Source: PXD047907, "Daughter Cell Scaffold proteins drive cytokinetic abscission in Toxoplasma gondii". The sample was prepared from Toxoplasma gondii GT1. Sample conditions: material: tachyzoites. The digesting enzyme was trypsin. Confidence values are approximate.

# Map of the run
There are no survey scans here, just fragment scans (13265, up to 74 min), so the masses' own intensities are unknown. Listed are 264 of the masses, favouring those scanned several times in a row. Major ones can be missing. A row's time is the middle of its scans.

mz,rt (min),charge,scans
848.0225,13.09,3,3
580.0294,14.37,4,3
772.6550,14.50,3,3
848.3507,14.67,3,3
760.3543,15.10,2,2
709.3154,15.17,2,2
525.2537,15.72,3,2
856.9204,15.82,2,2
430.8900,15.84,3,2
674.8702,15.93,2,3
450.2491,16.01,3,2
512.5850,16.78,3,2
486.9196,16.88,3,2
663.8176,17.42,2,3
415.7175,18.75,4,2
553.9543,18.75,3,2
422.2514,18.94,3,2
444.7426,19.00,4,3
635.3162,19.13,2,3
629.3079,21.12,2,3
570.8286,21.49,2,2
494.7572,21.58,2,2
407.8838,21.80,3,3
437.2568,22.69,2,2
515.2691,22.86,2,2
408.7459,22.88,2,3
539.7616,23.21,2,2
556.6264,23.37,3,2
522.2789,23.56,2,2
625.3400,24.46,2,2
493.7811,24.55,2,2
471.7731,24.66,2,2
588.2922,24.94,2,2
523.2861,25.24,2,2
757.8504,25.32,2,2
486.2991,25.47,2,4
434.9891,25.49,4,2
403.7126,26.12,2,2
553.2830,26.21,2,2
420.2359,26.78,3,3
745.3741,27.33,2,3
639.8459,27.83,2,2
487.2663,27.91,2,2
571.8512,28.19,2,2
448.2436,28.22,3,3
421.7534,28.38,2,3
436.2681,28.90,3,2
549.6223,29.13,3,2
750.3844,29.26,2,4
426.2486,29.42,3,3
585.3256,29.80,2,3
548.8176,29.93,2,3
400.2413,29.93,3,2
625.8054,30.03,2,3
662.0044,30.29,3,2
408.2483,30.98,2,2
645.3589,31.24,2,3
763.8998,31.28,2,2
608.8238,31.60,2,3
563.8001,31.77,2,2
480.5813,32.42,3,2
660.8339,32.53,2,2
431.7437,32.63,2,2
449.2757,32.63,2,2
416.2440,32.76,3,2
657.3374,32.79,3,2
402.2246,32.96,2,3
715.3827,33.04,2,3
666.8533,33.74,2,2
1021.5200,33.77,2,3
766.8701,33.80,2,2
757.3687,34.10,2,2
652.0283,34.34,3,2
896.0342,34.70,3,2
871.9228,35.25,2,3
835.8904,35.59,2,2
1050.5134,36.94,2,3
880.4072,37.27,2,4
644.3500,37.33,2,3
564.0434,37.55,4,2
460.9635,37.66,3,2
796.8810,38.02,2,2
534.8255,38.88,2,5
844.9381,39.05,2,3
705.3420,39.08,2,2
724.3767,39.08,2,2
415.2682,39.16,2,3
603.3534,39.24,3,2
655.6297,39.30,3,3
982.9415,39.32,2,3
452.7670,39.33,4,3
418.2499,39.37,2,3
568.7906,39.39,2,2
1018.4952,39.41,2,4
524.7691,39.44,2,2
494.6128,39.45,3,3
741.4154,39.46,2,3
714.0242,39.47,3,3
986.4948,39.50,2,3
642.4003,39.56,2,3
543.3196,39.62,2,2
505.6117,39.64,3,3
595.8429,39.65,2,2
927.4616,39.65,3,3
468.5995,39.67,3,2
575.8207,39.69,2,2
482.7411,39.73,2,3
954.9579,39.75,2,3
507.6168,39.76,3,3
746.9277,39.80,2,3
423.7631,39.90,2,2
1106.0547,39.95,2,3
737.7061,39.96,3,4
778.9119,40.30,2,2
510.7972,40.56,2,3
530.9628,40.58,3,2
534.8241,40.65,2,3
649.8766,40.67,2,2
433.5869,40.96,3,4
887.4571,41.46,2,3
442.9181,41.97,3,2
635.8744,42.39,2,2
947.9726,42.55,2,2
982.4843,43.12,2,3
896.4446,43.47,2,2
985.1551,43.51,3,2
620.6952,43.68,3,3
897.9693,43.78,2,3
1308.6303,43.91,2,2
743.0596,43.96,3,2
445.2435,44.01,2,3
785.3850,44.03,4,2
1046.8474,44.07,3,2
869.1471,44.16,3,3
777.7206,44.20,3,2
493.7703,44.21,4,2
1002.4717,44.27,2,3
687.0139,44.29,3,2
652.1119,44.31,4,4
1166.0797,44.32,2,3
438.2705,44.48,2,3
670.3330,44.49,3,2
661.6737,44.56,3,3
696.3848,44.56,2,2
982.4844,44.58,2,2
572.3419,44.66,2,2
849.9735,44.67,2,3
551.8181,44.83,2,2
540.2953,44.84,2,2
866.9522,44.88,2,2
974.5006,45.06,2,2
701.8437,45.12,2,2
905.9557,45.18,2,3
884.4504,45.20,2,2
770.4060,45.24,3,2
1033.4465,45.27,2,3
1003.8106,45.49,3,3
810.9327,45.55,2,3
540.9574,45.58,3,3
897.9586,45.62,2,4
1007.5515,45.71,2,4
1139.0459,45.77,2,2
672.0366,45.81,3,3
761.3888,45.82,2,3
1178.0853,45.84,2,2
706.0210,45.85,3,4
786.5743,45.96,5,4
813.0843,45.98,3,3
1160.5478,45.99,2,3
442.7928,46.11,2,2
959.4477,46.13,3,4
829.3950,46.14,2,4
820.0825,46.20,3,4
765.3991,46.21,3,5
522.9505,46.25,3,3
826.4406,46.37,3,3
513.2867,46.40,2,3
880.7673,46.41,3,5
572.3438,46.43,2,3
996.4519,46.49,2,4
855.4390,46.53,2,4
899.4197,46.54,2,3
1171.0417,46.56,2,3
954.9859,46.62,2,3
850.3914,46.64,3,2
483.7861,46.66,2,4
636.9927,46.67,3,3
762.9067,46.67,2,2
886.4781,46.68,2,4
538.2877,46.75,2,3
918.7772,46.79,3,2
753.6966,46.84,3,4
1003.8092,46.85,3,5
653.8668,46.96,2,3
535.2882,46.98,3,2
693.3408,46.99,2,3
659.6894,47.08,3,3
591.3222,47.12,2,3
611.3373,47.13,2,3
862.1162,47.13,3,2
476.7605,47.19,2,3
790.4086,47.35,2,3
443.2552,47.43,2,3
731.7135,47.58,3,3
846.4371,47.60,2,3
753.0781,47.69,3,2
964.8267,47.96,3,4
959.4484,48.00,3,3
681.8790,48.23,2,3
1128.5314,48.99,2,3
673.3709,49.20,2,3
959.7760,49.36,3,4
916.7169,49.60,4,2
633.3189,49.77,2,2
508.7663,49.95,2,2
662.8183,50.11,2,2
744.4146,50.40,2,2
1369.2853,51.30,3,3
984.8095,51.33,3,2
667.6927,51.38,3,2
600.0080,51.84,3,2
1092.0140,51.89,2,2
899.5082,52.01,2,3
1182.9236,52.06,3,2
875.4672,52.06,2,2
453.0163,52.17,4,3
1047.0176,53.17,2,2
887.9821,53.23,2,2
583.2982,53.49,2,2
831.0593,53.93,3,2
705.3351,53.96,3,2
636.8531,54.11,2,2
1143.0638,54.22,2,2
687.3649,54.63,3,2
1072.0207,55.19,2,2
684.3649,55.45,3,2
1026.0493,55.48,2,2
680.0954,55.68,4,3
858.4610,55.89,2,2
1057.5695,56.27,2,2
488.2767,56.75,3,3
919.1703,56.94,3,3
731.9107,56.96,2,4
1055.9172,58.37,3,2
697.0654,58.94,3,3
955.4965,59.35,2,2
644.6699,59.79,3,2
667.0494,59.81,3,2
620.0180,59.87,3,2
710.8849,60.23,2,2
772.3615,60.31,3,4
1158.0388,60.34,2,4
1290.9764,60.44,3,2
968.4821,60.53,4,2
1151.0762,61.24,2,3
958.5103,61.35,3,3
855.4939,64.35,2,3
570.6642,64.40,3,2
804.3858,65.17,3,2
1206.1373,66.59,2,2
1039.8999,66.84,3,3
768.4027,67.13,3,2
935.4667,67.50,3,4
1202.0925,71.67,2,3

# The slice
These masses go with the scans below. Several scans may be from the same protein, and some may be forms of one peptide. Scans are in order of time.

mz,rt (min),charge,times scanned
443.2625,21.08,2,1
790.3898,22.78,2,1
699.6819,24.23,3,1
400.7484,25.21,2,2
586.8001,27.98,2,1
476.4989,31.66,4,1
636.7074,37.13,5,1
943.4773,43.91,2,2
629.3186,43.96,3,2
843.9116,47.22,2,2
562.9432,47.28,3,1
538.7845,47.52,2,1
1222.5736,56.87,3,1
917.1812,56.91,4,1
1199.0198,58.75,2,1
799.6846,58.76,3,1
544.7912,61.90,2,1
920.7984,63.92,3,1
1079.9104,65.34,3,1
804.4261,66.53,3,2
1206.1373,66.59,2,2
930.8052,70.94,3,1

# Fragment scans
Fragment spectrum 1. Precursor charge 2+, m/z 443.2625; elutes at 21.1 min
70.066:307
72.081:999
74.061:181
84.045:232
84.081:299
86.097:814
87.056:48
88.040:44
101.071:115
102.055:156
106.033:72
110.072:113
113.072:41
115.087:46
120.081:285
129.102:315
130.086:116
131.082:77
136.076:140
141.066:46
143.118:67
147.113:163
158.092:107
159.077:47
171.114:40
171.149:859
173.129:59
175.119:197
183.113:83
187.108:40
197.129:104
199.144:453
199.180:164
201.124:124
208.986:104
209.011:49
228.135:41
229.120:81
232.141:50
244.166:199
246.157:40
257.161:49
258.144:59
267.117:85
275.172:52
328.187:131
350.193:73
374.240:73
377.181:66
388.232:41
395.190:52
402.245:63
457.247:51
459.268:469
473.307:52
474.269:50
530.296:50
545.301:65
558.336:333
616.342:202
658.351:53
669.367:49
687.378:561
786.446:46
Best candidate: VVEVGGVAR [99%]
Source protein: Protein phosphatase 2C domain-containing protein (TGGT1_220610, S7UH67)
Peak labels:
y1 175.119
y2 246.157
y4 402.245
y5 459.268
y6 558.336
y7 687.378
y8 786.446
b2 199.144
b3 328.187
y1-NH3 158.092
y7-H2O 669.367
a2 171.149
int. VA-CO 143.118
int. VA 171.114
int. VE-CO 201.124
int. GVA 228.135
int. VE 229.120
Imm-V 72.081
Imm-E-H2O 84.045
Imm-E 102.055

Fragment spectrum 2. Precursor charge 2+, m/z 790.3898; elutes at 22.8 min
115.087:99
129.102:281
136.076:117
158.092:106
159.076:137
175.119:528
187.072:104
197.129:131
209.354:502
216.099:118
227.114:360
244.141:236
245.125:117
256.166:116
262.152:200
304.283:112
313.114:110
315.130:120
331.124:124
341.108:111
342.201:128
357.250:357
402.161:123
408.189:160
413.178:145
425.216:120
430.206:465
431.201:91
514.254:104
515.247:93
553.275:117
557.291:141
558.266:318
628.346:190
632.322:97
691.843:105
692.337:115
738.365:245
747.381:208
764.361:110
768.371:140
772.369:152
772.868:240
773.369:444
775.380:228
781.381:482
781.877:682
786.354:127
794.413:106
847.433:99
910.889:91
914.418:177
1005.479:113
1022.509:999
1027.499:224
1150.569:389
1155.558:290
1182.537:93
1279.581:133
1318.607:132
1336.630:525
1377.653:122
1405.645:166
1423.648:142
Best candidate: SRGEQPMQLQYSR [99%]
Source protein: Serine-threonine phosophatase 2C (PP2C) (TGGT1_231850, A0A125YZ63)
Peak labels:
y1 175.119
y2 262.152
y3 425.216
y4 553.275
y6 794.413
y8 1022.509
y9 1150.569
y11 1336.630
b2 244.141
b4 430.206
b5 558.266
b7 786.354
b8 914.418
b9 1027.499
b9 2+ 514.254
b10 1155.558
b11 1318.607
b12 1405.645
y1-NH3 158.092
y2-NH3 245.125
y3-NH3 408.189
y8-NH3 1005.479
y12-NH3 2+ 738.365
b2-NH3 227.114
b4-NH3 413.178
a12 1377.653
precursor-H2O 2+ 781.381
precursor-NH3 2+ 781.877
int. GE-CO 159.076
int. GE 187.072
int. GEQ 315.130
Imm-Y 136.076

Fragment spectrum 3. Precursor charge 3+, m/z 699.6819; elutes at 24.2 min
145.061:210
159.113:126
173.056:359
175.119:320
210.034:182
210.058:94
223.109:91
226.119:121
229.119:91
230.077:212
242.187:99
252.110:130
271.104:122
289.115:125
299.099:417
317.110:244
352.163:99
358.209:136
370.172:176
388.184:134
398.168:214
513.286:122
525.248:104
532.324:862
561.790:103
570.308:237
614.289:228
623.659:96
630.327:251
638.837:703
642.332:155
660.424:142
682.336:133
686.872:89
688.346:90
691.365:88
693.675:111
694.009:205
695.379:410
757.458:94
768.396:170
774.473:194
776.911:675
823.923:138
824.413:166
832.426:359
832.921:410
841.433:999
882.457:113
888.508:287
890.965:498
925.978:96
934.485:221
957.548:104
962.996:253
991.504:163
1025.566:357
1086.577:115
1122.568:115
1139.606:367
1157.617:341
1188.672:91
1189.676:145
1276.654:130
Best candidate: N(+0.98)GGSVEYLHNHNNKPFIR [99%]
Source protein: Serine-threonine phosophatase 2C (PP2C) (TGGT1_231850, A0A125YZ63)
Peak labels:
y1 175.119
y4 532.324
y5 660.424
y7 888.508
y8 1025.566
y8 2+ 513.286
y9 1139.606
y9 2+ 570.308
y10 2+ 638.837
y11 2+ 695.379
y12 2+ 776.911
y13 2+ 841.433
y14 2+ 890.965
y15 2+ 934.485
y16 2+ 962.996
y16 3+ 642.332
y17 2+ 991.504
b2 173.056
b3 230.077
b4 317.110
y9-NH3 2+ 561.790
y10-NH3 2+ 630.327
y11-NH3 2+ 686.872
y12-NH3 2+ 768.396
y13-H2O 2+ 832.426
y13-NH3 2+ 832.921
y14-NH3 2+ 882.457
y15-NH3 2+ 925.978
b4-H2O 299.099
b5-H2O 398.168
a2 145.061
a4 289.115
precursor-H2O 3+ 693.675
precursor-NH3 3+ 694.009
int. VE 229.119
int. HN 252.110

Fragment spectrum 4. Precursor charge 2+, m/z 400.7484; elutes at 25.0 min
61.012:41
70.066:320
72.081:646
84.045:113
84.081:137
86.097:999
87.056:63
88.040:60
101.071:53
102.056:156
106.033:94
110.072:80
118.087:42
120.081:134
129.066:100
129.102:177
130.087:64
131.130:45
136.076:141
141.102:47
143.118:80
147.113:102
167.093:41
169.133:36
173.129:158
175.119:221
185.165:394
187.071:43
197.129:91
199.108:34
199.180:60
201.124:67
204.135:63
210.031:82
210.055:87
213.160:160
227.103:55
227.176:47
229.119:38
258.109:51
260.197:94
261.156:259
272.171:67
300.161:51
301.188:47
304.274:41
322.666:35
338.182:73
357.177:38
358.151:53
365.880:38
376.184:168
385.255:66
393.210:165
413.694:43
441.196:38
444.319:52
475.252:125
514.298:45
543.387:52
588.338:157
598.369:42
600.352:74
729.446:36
Best candidate: AGEVAILK [99%]
Source protein: cGMP-dependent protein kinase (PKG, Q8MMZ7)
Peak labels:
y1 147.113
y2 260.197
y4 444.319
y5 543.387
y7 729.446
b2 129.066
b3 258.109
b4 357.177
y1-H2O 129.102
y1-NH3 130.087
a2 101.071
Imm-V 72.081
Imm-E-H2O 84.045
Imm-K-NH3 84.081
Imm-L/I 86.097
Imm-E 102.056

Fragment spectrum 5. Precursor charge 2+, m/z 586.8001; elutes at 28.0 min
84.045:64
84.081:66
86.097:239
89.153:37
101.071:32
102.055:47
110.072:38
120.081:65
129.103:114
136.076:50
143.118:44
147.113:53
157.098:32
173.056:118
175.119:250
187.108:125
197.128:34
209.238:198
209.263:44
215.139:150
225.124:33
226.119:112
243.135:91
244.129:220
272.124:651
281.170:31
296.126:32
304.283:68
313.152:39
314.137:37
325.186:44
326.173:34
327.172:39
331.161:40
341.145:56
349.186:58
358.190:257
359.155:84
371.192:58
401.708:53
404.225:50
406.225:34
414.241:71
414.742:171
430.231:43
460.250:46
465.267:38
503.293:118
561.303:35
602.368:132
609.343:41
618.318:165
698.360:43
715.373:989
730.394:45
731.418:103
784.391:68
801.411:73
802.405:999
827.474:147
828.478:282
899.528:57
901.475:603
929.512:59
Best candidate: DGVVSPGTGLDR [99%]
Source protein: Glyceraldehyde-3-phosphate dehydrogenase GAPDH2 (TGGT1_269190, S7WDK9)
Peak labels:
y1 175.119
y4 460.250
y5 561.303
y6 618.318
y7 715.373
y7 2+ 358.190
y8 802.405
y8 2+ 401.708
y9 901.475
b2 173.056
b3 272.124
b4 371.192
y7-H2O 2+ 349.186
y8-H2O 784.391
a3 244.129
int. GV-CO 129.103
int. GV 157.098
int. VS 187.108
int. PGTG 313.152
Imm-L/I 86.097

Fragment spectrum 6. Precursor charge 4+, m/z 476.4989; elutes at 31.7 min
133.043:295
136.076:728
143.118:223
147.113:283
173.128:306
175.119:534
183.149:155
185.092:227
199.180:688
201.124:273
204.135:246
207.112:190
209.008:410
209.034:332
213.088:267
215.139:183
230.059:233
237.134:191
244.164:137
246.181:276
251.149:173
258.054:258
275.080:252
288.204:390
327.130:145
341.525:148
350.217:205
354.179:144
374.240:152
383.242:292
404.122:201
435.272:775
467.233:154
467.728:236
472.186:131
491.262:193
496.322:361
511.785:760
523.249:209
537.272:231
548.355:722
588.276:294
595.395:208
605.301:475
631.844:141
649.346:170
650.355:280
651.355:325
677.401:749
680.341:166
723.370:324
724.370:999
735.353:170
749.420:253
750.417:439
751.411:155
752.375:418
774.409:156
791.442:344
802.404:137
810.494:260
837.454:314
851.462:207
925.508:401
Best candidate: KQSFNFEPDNTVLHVK [99%]
Source protein: Ubiquitin family protein (TGGT1_254600, S7UN47)
Peak labels:
y1 147.113
y2 246.181
y3 383.242
y4 496.322
y5 595.395
y7 810.494
y8 925.508
y9 2+ 511.785
y9 3+ 341.525
b4 491.262
b5 605.301
b6 752.375
b4-H2O 2+ 237.134
b5-NH3 588.276
b6-NH3 735.353
int. PDN 327.130
int. VLH 350.217
Apparently also in the isolation window: C(+57.02)NELFLR/2 at m/z 476.24, with y1 175.119, b2 275.080, y2 288.204, b3 404.122, y3 435.272, y4 548.355, y5 677.401, y6 791.442

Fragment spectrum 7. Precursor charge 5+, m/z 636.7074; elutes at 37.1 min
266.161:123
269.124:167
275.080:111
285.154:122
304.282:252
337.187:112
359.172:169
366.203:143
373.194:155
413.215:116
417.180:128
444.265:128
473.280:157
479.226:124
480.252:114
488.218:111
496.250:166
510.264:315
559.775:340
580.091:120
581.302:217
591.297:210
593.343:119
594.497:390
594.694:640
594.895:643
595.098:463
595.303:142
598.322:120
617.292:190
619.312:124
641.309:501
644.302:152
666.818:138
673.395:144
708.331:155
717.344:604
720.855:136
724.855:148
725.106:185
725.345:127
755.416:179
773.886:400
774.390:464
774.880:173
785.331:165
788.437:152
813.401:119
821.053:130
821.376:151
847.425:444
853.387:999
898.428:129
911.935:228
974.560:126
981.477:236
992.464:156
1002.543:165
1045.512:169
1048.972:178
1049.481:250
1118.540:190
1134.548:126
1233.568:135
Best candidate: IAMGVETPNGLNC(+57.02)EFLTVDHKPDMPHEK [99%]
Source protein: Serine-threonine phosophatase 2C (PP2C) (TGGT1_231850, A0A125YZ63)
Peak labels:
y3 413.215
y4 510.264
y5 641.309
y7 853.387
y8 981.477
y9 1118.540
y9 2+ 559.775
y10 1233.568
y10 2+ 617.292
y11 2+ 666.818
y12 2+ 717.344
y13 2+ 773.886
y14 2+ 847.425
y15 2+ 911.935
y17 2+ 1048.972
b4 373.194
y12-H2O 2+ 708.331
int. PNG 269.124
int. NGL 285.154
int. AMGV 359.172
int. MGVE 417.180
int. PNGLN 496.250
y13 2+ 13C 774.390
y17 2+ 13C 1049.481

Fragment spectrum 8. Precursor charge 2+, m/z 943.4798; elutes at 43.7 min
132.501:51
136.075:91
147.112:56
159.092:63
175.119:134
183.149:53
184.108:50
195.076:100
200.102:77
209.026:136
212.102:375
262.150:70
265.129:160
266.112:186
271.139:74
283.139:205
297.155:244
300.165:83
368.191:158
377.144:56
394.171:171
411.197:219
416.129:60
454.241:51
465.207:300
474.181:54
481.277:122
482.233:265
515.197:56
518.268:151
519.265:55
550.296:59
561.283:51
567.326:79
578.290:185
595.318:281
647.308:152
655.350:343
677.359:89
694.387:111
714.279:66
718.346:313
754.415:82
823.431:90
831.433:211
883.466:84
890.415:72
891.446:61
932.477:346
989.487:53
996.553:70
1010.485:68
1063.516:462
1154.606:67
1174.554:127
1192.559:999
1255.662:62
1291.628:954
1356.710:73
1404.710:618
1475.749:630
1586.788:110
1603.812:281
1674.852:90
Best candidate: NPAQALVEMTLAEQQSR [99%]
Source protein: Serine-threonine phosophatase 2C (PP2C) (TGGT1_231850, A0A125YZ63)
Peak labels:
y1 175.119
y2 262.150
y4 518.268
y5 647.308
y6 718.346
y7 831.433
y8 932.477
y9 1063.516
y10 1192.559
y11 1291.628
y12 1404.710
y13 1475.749
y14 1603.812
y15 1674.852
b2 212.102
b3 283.139
b4 411.197
b5 482.233
b6 595.318
b7 694.387
b8 823.431
y10-H2O 1174.554
y14-NH3 1586.788
b2-NH3 195.076
b3-H2O 265.129
b3-NH3 266.112
b4-NH3 394.171
b5-NH3 465.207
b6-NH3 578.290
b7-NH3 677.359
a2 184.108
a5 454.241
a6 567.326
int. AQ 200.102
int. AQA 271.139
int. PAQ 297.155
int. PAQA 368.191
int. PAQAL 481.277
Apparently also in the isolation window: GWVWTTSALEVPPSAQR/2 at m/z 942.98, with y6 655.350, y7 754.415, y8 883.466, y11 1154.606, y12 1255.662, y13 1356.710

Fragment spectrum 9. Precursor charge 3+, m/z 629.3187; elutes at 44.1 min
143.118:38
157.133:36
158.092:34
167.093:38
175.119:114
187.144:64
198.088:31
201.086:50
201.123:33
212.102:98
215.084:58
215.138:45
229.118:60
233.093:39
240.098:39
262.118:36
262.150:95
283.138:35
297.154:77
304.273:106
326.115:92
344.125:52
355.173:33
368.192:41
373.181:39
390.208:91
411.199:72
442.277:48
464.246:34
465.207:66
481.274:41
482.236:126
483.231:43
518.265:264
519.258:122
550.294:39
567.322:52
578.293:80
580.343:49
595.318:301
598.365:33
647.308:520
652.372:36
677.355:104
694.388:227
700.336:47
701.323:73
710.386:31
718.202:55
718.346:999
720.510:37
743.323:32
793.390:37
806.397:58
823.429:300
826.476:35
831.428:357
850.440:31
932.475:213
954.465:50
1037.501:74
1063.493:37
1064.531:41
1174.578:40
Same neutral mass as scan 8, at another charge and at about the same time. Recurring here: that scan's b8, y1, y2, y4, y5, y6, y7 and y8.
Best candidate: NPAQALVEMTLAEQQSR [99%]
Source protein: Serine-threonine phosophatase 2C (PP2C) (TGGT1_231850, A0A125YZ63)
Peak labels:
y1 175.119
y2 262.150
y3 390.208
y4 518.265
y5 647.308
y6 718.346
y7 831.428
y8 932.475
b2 212.102
b3 283.138
b4 411.199
b5 482.236
b6 595.318
b7 694.388
b8 823.429
b9 954.465
y1-NH3 158.092
y3-NH3 373.181
y6-H2O 700.336
y6-NH3 701.323
b5-NH3 465.207
b6-NH3 578.293
b7-NH3 677.355
b8-NH3 806.397
b10-H2O 1037.501
a6 567.322
int. TL-CO 187.144
int. AE 201.086
int. VE-CO 201.123
int. MT-H2O 215.084
int. TL 215.138
int. VE 229.118
int. MT 233.093
int. PAQ 297.154
int. PAQA 368.192
int. PAQAL 481.274
int. PAQALV 580.343

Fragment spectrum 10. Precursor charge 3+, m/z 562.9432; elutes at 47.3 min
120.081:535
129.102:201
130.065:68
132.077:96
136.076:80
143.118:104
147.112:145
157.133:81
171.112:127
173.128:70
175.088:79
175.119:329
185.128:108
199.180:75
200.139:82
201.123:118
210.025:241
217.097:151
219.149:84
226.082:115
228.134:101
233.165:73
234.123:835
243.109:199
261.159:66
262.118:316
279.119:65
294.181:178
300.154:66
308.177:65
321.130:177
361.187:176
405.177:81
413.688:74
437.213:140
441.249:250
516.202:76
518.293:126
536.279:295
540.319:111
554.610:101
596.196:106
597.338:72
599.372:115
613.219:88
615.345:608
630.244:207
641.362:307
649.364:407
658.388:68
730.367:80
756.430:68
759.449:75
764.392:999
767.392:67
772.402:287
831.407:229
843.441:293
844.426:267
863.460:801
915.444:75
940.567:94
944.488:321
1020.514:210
Best candidate: NQSADNITAMTVFFK [99%]
Source protein: Serine-threonine phosophatase 2C (PP2C) (TGGT1_231850, A0A125YZ63)
Peak labels:
y1 147.112
y2 294.181
y3 441.249
y4 540.319
y5 641.362
y6 772.402
y7 843.441
y8 944.488
b2 243.109
b5 516.202
b6 630.244
y1-H2O 129.102
b2-NH3 226.082
b6-NH3 613.219
int. TAMT 405.177
Imm-F 120.081
Apparently also in the isolation window: NFVDIVFDR/2 at m/z 562.79, with y1 175.119, b2 262.118, b3 361.187, y3 437.213, y4 536.279, y5 649.364, y6 764.392, y7 863.460

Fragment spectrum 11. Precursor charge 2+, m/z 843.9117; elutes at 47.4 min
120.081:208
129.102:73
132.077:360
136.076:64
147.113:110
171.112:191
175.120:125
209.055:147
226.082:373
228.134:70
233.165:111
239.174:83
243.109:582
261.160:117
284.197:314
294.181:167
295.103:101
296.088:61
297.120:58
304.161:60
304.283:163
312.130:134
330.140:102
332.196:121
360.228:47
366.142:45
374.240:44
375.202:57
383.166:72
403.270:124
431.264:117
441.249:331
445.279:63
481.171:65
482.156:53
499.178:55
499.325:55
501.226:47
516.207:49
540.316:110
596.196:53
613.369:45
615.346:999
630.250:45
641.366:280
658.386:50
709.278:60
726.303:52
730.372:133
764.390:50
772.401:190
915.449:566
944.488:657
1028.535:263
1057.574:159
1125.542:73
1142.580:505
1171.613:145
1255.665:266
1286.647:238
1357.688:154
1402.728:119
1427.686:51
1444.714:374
Same neutral mass as scan 10, at another charge and at about the same time. The peaks in common include scan 10's b6, y1, y2, y3, y4, y5, y6 and y8.
Best candidate: NQSADNITAMTVFFK [99%]
Source protein: Serine-threonine phosophatase 2C (PP2C) (TGGT1_231850, A0A125YZ63)
Peak labels:
y1 147.113
y2 294.181
y3 441.249
y4 540.316
y5 641.366
y6 772.401
y8 944.488
y9 1057.574
y10 1171.613
y11 1286.647
y12 1357.688
y13 1444.714
b2 243.109
b3 330.140
b5 516.207
b6 630.250
y1-H2O 129.102
y13-NH3 1427.686
b2-NH3 226.082
b3-H2O 312.130
b4-H2O 383.166
b5-NH3 499.178
b7-NH3 726.303
int. NI 228.134
Imm-F 120.081

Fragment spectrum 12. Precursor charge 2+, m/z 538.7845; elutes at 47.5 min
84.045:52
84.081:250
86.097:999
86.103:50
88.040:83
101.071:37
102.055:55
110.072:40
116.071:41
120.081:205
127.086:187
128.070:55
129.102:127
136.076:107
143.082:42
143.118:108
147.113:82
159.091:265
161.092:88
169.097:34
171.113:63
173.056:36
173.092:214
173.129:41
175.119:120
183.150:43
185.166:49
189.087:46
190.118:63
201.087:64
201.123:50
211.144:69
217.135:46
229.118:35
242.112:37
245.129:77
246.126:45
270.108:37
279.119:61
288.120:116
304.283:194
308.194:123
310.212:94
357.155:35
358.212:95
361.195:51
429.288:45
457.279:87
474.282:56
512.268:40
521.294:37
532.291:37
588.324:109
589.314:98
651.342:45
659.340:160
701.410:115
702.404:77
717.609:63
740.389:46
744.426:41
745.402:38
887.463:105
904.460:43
Best candidate: none found

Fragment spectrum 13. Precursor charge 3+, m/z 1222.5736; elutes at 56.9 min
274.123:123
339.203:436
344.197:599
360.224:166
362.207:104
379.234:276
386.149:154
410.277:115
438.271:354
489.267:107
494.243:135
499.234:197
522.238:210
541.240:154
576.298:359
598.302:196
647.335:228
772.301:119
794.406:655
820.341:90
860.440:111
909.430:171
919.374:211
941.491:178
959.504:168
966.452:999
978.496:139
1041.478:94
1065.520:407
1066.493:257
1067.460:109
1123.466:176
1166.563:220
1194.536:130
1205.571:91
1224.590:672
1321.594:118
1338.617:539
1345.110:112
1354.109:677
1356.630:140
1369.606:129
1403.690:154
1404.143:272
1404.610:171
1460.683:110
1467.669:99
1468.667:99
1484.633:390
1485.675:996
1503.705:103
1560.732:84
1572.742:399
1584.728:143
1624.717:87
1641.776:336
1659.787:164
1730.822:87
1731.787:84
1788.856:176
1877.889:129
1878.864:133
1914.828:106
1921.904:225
Best candidate: FTLC(+57.02)PQLVPGRDDC(+57.02)AFFGVFDGTVGDFASENVK [99%]
Source protein: Serine-threonine phosophatase 2C (PP2C) (TGGT1_231850, A0A125YZ63)
Peak labels:
y3 360.224
y4 489.267
y5 576.298
y6 647.335
y7 794.406
y8 909.430
y9 966.452
y10 1065.520
y11 1166.563
y13 1338.617
y14 1485.675
y16 1641.776
y17 1788.856
y25 2+ 1354.109
y29 2+ 1572.742
b3 362.207
b4 522.238
b7 860.440
b8 959.504
b18 2+ 1041.478
y12-H2O 1205.571
y13-NH3 1321.594
y14-H2O 1467.669
y14-NH3 1468.667
y25-H2O 2+ 1345.110
b3-H2O 344.197
b8-H2O 941.491
a4 494.243
int. LC(+57.02) 274.123
int. PQL 339.203
int. C(+57.02)PQ 386.149
int. PQLV 438.271
int. LC(+57.02)PQ 499.234
int. PGRDD 541.240

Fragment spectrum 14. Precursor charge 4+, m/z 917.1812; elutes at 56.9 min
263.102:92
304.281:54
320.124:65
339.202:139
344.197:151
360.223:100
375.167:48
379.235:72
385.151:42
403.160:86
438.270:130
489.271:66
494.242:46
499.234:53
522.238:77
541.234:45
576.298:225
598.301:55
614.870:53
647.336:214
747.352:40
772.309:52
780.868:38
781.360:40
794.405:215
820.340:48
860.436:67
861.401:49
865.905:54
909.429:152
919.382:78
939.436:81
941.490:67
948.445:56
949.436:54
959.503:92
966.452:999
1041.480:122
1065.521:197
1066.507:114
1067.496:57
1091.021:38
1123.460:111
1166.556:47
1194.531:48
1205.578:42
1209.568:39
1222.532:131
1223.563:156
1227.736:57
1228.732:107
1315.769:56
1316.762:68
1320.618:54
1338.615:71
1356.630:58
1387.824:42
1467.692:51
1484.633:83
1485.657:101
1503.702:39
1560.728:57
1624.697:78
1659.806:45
The same neutral mass as scan 13, in a different charge state and at about the same time. Shared peaks include that scan's y5, y6, y7, y8, y9, y10, y11 and y13.
Best candidate: FTLC(+57.02)PQLVPGRDDC(+57.02)AFFGVFDGTVGDFASENVK [99%]
Source protein: Serine-threonine phosophatase 2C (PP2C) (TGGT1_231850, A0A125YZ63)
Peak labels:
y3 360.223
y4 489.271
y5 576.298
y6 647.336
y7 794.405
y8 909.429
y9 966.452
y10 1065.521
y11 1166.556
y13 1338.615
b4 522.238
b6 747.352
b7 860.436
b8 959.503
b15 2+ 865.905
b16 2+ 939.436
b18 2+ 1041.480
b19 2+ 1091.021
y9-H2O 948.445
y9-NH3 949.436
y12-H2O 1205.578
y13-H2O 1320.618
b3-H2O 344.197
b8-H2O 941.490
a4 494.242
int. FD 263.102
int. FDG 320.124
int. PQL 339.202
int. TLC(+57.02) 375.167
int. PQLV 438.270
int. LC(+57.02)PQ 499.234
int. PGRDD 541.234

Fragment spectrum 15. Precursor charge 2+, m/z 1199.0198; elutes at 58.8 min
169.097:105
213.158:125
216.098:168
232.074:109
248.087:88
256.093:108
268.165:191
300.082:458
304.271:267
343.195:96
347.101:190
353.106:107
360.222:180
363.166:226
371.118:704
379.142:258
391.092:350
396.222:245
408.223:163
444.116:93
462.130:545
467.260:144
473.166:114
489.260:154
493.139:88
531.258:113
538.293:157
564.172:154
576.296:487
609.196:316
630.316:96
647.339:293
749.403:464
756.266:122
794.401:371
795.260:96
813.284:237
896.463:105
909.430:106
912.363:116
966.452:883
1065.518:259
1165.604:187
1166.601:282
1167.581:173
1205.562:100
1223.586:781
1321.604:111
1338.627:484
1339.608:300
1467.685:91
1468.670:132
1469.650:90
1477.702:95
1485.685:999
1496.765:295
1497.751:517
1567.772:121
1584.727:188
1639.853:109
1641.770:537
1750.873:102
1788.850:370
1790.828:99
Compared with scan 14, this peptide measures about 1268.67 Da lighter. Shared peaks include that scan's y4, y5, y6, y7, y8, y9, y10 and y13.
Best candidate: DDC(+57.02)AFFGVFDGTVGDFASENVK [99%]
Source protein: Serine-threonine phosophatase 2C (PP2C) (TGGT1_231850, A0A125YZ63)
Peak labels:
y3 360.222
y4 489.260
y5 576.296
y6 647.339
y7 794.401
y8 909.430
y9 966.452
y10 1065.518
y12 1223.586
y13 1338.627
y14 1485.685
y16 1641.770
y17 1788.850
b3 391.092
b4 462.130
b5 609.196
b6 756.266
b7 813.284
b8 912.363
y3-NH3 343.195
y6-NH3 630.316
y12-H2O 1205.562
y13-NH3 1321.604
y14-H2O 1467.685
y14-NH3 1468.670
b4-H2O 444.116
int. C(+57.02)A 232.074
int. DC(+57.02)A 347.101
int. C(+57.02)AF 379.142

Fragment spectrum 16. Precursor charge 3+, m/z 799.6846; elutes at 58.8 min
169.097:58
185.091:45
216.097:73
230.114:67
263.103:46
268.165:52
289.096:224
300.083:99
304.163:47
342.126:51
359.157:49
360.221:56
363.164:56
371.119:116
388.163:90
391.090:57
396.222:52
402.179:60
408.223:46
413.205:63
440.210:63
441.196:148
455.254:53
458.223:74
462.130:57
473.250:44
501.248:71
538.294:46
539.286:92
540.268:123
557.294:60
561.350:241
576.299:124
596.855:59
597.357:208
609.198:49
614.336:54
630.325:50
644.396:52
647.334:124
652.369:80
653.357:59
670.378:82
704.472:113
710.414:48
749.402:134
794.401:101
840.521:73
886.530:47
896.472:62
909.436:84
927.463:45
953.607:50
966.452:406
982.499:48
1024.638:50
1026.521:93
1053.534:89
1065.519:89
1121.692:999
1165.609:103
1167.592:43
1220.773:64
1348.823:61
The same neutral mass as scan 15, in a different charge state and at about the same time. Recurring here: scan 15's b5, y3, y5, y6, y7, y8, y9 and y10.
Best candidate: DDC(+57.02)AFFGVFDGTVGDFASENVK [90%]
Source protein: Serine-threonine phosophatase 2C (PP2C) (TGGT1_231850, A0A125YZ63)
Peak labels:
y3 360.221
y5 576.299
y6 647.334
y7 794.401
y8 909.436
y9 966.452
y10 1065.519
b3 391.090
b4 462.130
b5 609.198

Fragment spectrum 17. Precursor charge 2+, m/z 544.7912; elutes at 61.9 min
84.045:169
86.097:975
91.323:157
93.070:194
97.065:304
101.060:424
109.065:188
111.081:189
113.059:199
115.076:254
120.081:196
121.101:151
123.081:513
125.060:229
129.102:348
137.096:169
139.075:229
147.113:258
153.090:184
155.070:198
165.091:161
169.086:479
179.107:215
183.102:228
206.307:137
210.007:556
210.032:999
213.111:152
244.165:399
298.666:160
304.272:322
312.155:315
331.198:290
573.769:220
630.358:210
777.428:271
Best candidate: unknown

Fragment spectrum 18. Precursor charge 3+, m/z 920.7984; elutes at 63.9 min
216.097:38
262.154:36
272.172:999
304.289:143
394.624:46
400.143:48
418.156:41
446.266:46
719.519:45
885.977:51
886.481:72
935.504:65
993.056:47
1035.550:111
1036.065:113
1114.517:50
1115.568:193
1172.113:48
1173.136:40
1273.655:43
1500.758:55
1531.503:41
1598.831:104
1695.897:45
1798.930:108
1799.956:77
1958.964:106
Best candidate: GSASDLC(+57.02)SLVQTLATELLQTERDPR [90%]
Source protein: Glyceraldehyde-3-phosphate dehydrogenase GAPDH2 (TGGT1_269190, S7WDK9)
Peak labels:
y2 272.172
y15 2+ 885.977
y16 2+ 935.504
y18 2+ 1035.550
y19 2+ 1115.568
y20 2+ 1172.113
b3 216.097
b5 418.156
b5-H2O 400.143
y15 2+ 13C 886.481

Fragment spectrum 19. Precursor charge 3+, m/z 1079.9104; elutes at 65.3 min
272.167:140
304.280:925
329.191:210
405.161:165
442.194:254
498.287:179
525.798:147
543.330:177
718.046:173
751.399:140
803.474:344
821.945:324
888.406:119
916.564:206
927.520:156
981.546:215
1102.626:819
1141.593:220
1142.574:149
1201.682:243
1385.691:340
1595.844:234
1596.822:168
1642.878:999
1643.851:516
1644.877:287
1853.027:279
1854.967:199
Best candidate: LPSSLPSSLVC(+57.02)PFPLPSEQVGELFLTLGPR [90%]
Source protein: Protein phosphatase 2C domain-containing protein (TGGT1_220610, S7UH67)
Peak labels:
y2 272.167
y3 329.191
y5 543.330
y7 803.474
y8 916.564
y10 1102.626
y11 1201.682
y15 1642.878
y15 2+ 821.945
y17 1853.027
b5 498.287
b10 981.546
b11 1141.593
b13 1385.691
b15 1595.844
b8-H2O 751.399
int. PSEQ 442.194

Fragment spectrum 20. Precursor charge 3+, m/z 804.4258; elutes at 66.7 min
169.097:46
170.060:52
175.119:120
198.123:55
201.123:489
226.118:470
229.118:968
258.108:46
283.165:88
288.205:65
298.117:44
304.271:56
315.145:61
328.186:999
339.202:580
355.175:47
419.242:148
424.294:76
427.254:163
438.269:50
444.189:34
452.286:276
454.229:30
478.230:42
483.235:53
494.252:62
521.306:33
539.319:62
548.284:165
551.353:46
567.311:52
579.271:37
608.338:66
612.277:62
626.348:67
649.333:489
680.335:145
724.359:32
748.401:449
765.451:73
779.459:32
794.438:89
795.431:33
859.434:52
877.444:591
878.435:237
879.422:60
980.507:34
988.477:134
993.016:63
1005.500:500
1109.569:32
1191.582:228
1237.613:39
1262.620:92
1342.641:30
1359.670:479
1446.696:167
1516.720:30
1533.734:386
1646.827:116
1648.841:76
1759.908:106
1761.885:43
Best candidate: DLVVPQLISSPAWQEVTEMLR [99%]
Source protein: Serine-threonine phosophatase 2C (PP2C) (TGGT1_231850, A0A125YZ63)
Peak labels:
y1 175.119
y2 288.205
y3 419.242
y4 548.284
y5 649.333
y6 748.401
y7 877.444
y8 1005.500
y9 1191.582
y10 1262.620
y11 1359.670
y11 2+ 680.335
y12 1446.696
y13 1533.734
y14 1646.827
y15 1759.908
y17 2+ 993.016
b2 229.118
b3 328.186
b4 427.254
b7 765.451
y7-H2O 859.434
y8-NH3 988.477
y8-H2O 2+ 494.252
y11-NH3 1342.641
y13-NH3 1516.720
a2 201.123
int. PA 169.097
int. PQ-CO 198.123
int. PQ 226.118
int. QE 258.108
int. WQ 315.145
int. PQL 339.202
int. PAW 355.175
int. VPQL 438.269
int. WQE 444.189
int. PQLI 452.286
int. PAWQ 483.235
int. PQLIS 539.319
int. PAWQE 612.277
int. PQLISS 626.348

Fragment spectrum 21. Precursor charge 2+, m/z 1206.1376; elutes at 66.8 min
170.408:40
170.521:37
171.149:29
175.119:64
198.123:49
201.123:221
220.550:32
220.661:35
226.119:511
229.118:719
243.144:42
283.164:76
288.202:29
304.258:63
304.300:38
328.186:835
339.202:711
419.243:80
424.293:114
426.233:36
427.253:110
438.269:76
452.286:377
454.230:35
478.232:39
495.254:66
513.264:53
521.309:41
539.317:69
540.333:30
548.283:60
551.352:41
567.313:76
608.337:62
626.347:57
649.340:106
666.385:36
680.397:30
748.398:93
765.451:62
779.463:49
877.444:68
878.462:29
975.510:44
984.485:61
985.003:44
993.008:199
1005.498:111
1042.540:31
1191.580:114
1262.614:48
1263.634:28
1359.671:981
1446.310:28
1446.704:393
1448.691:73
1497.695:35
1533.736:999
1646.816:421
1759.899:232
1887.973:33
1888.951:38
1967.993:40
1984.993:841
Same neutral mass as scan 20, at another charge and at about the same time. Shared peaks include scan 20's y9, y10, y11, y12, y13, y14, y15 and y17 2+.
Best candidate: DLVVPQLISSPAWQEVTEMLR [99%]
Source protein: Serine-threonine phosophatase 2C (PP2C) (TGGT1_231850, A0A125YZ63)
Peak labels:
y1 175.119
y2 288.202
y3 419.243
y4 548.283
y5 649.340
y6 748.398
y7 877.444
y8 1005.498
y9 1191.580
y10 1262.614
y11 1359.671
y12 1446.704
y13 1533.736
y14 1646.816
y15 1759.899
y16 1887.973
y17 1984.993
y17 2+ 993.008
y18 2+ 1042.540
b2 229.118
b3 328.186
b4 427.253
b7 765.451
y17-NH3 1967.993
y17-NH3 2+ 984.485
a2 201.123
int. PQ-CO 198.123
int. PQ 226.119
int. PQL 339.202
int. VPQL 438.269
int. PQLI 452.286
int. PQLIS 539.317
int. PQLISS 626.347

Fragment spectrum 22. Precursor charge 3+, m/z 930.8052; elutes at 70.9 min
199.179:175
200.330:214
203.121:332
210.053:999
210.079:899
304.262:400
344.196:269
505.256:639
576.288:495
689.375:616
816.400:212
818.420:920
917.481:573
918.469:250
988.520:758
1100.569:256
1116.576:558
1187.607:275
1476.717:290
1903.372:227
Best candidate: VMILATDGLWDVMSAAQAVEIAMQAR [90%]
Source protein: Serine-threonine phosophatase 2C (PP2C) (TGGT1_231850, A0A125YZ63)
Peak labels:
y4 505.256
y5 576.288
y6 689.375
y7 818.420
y8 917.481
y9 988.520
y10 1116.576
y11 1187.607
y14 1476.717
y23 3+ 816.400
b3 344.196
b10 1100.569
a2 203.121

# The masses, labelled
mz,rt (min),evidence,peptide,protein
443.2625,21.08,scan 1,VVEVGGVAR,Protein phosphatase 2C domain-containing protein (S7UH67)
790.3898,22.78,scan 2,SRGEQPMQLQYSR,Serine-threonine phosophatase 2C (PP2C) (A0A125YZ63)
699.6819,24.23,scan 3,N(+0.98)GGSVEYLHNHNNKPFIR,Serine-threonine phosophatase 2C (PP2C) (A0A125YZ63)
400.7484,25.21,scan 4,AGEVAILK,PKG
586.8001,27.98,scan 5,DGVVSPGTGLDR,Glyceraldehyde-3-phosphate dehydrogenase GAPDH2 (S7WDK9)
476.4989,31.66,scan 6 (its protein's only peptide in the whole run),KQSFNFEPDNTVLHVK,Ubiquitin family protein (S7UN47) (rests on one peptide)
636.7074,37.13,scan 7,IAMGVETPNGLNC(+57.02)EFLTVDHKPDMPHEK,Serine-threonine phosophatase 2C (PP2C) (A0A125YZ63)
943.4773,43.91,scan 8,NPAQALVEMTLAEQQSR,Serine-threonine phosophatase 2C (PP2C) (A0A125YZ63)
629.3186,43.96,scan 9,NPAQALVEMTLAEQQSR,Serine-threonine phosophatase 2C (PP2C) (A0A125YZ63)
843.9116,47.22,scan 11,NQSADNITAMTVFFK,Serine-threonine phosophatase 2C (PP2C) (A0A125YZ63)
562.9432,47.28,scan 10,NQSADNITAMTVFFK,Serine-threonine phosophatase 2C (PP2C) (A0A125YZ63)
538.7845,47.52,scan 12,unassigned,-
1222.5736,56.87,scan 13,FTLC(+57.02)PQLVPGRDDC(+57.02)AFFGVFDGTVGDFASENVK,Serine-threonine phosophatase 2C (PP2C) (A0A125YZ63)
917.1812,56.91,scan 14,FTLC(+57.02)PQLVPGRDDC(+57.02)AFFGVFDGTVGDFASENVK,Serine-threonine phosophatase 2C (PP2C) (A0A125YZ63)
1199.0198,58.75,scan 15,DDC(+57.02)AFFGVFDGTVGDFASENVK,Serine-threonine phosophatase 2C (PP2C) (A0A125YZ63)
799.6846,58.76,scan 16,DDC(+57.02)AFFGVFDGTVGDFASENVK,Serine-threonine phosophatase 2C (PP2C) (A0A125YZ63)
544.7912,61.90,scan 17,unassigned,-
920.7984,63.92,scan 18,GSASDLC(+57.02)SLVQTLATELLQTERDPR,Glyceraldehyde-3-phosphate dehydrogenase GAPDH2 (S7WDK9)
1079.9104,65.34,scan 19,LPSSLPSSLVC(+57.02)PFPLPSEQVGELFLTLGPR,Protein phosphatase 2C domain-containing protein (S7UH67)
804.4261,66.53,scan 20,DLVVPQLISSPAWQEVTEMLR,Serine-threonine phosophatase 2C (PP2C) (A0A125YZ63)
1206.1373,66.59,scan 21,DLVVPQLISSPAWQEVTEMLR,Serine-threonine phosophatase 2C (PP2C) (A0A125YZ63)
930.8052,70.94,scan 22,VMILATDGLWDVMSAAQAVEIAMQAR,Serine-threonine phosophatase 2C (PP2C) (A0A125YZ63)

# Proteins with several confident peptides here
- Scans 1 and 19: 2 peptides of Protein phosphatase 2C domain-containing protein (TGGT1_220610, S7UH67). These scans cover residues 218-247 and 418-426 of its 548 residues.
- Scans 2, 3, 7, 8, 9, 10, 11, 13, 14, 15, 16, 20, 21 and 22: 9 peptides of Serine-threonine phosophatase 2C (PP2C) (TGGT1_231850, A0A125YZ63). These scans cover residues 47-100, 167-194, 200-217, 226-238, 267-292 and 297-328 of its 331 residues.
- Scans 5 and 18: 2 peptides of Glyceraldehyde-3-phosphate dehydrogenase GAPDH2 (TGGT1_269190, S7WDK9). These scans cover residues 524-548 and 981-992 of its 995 residues.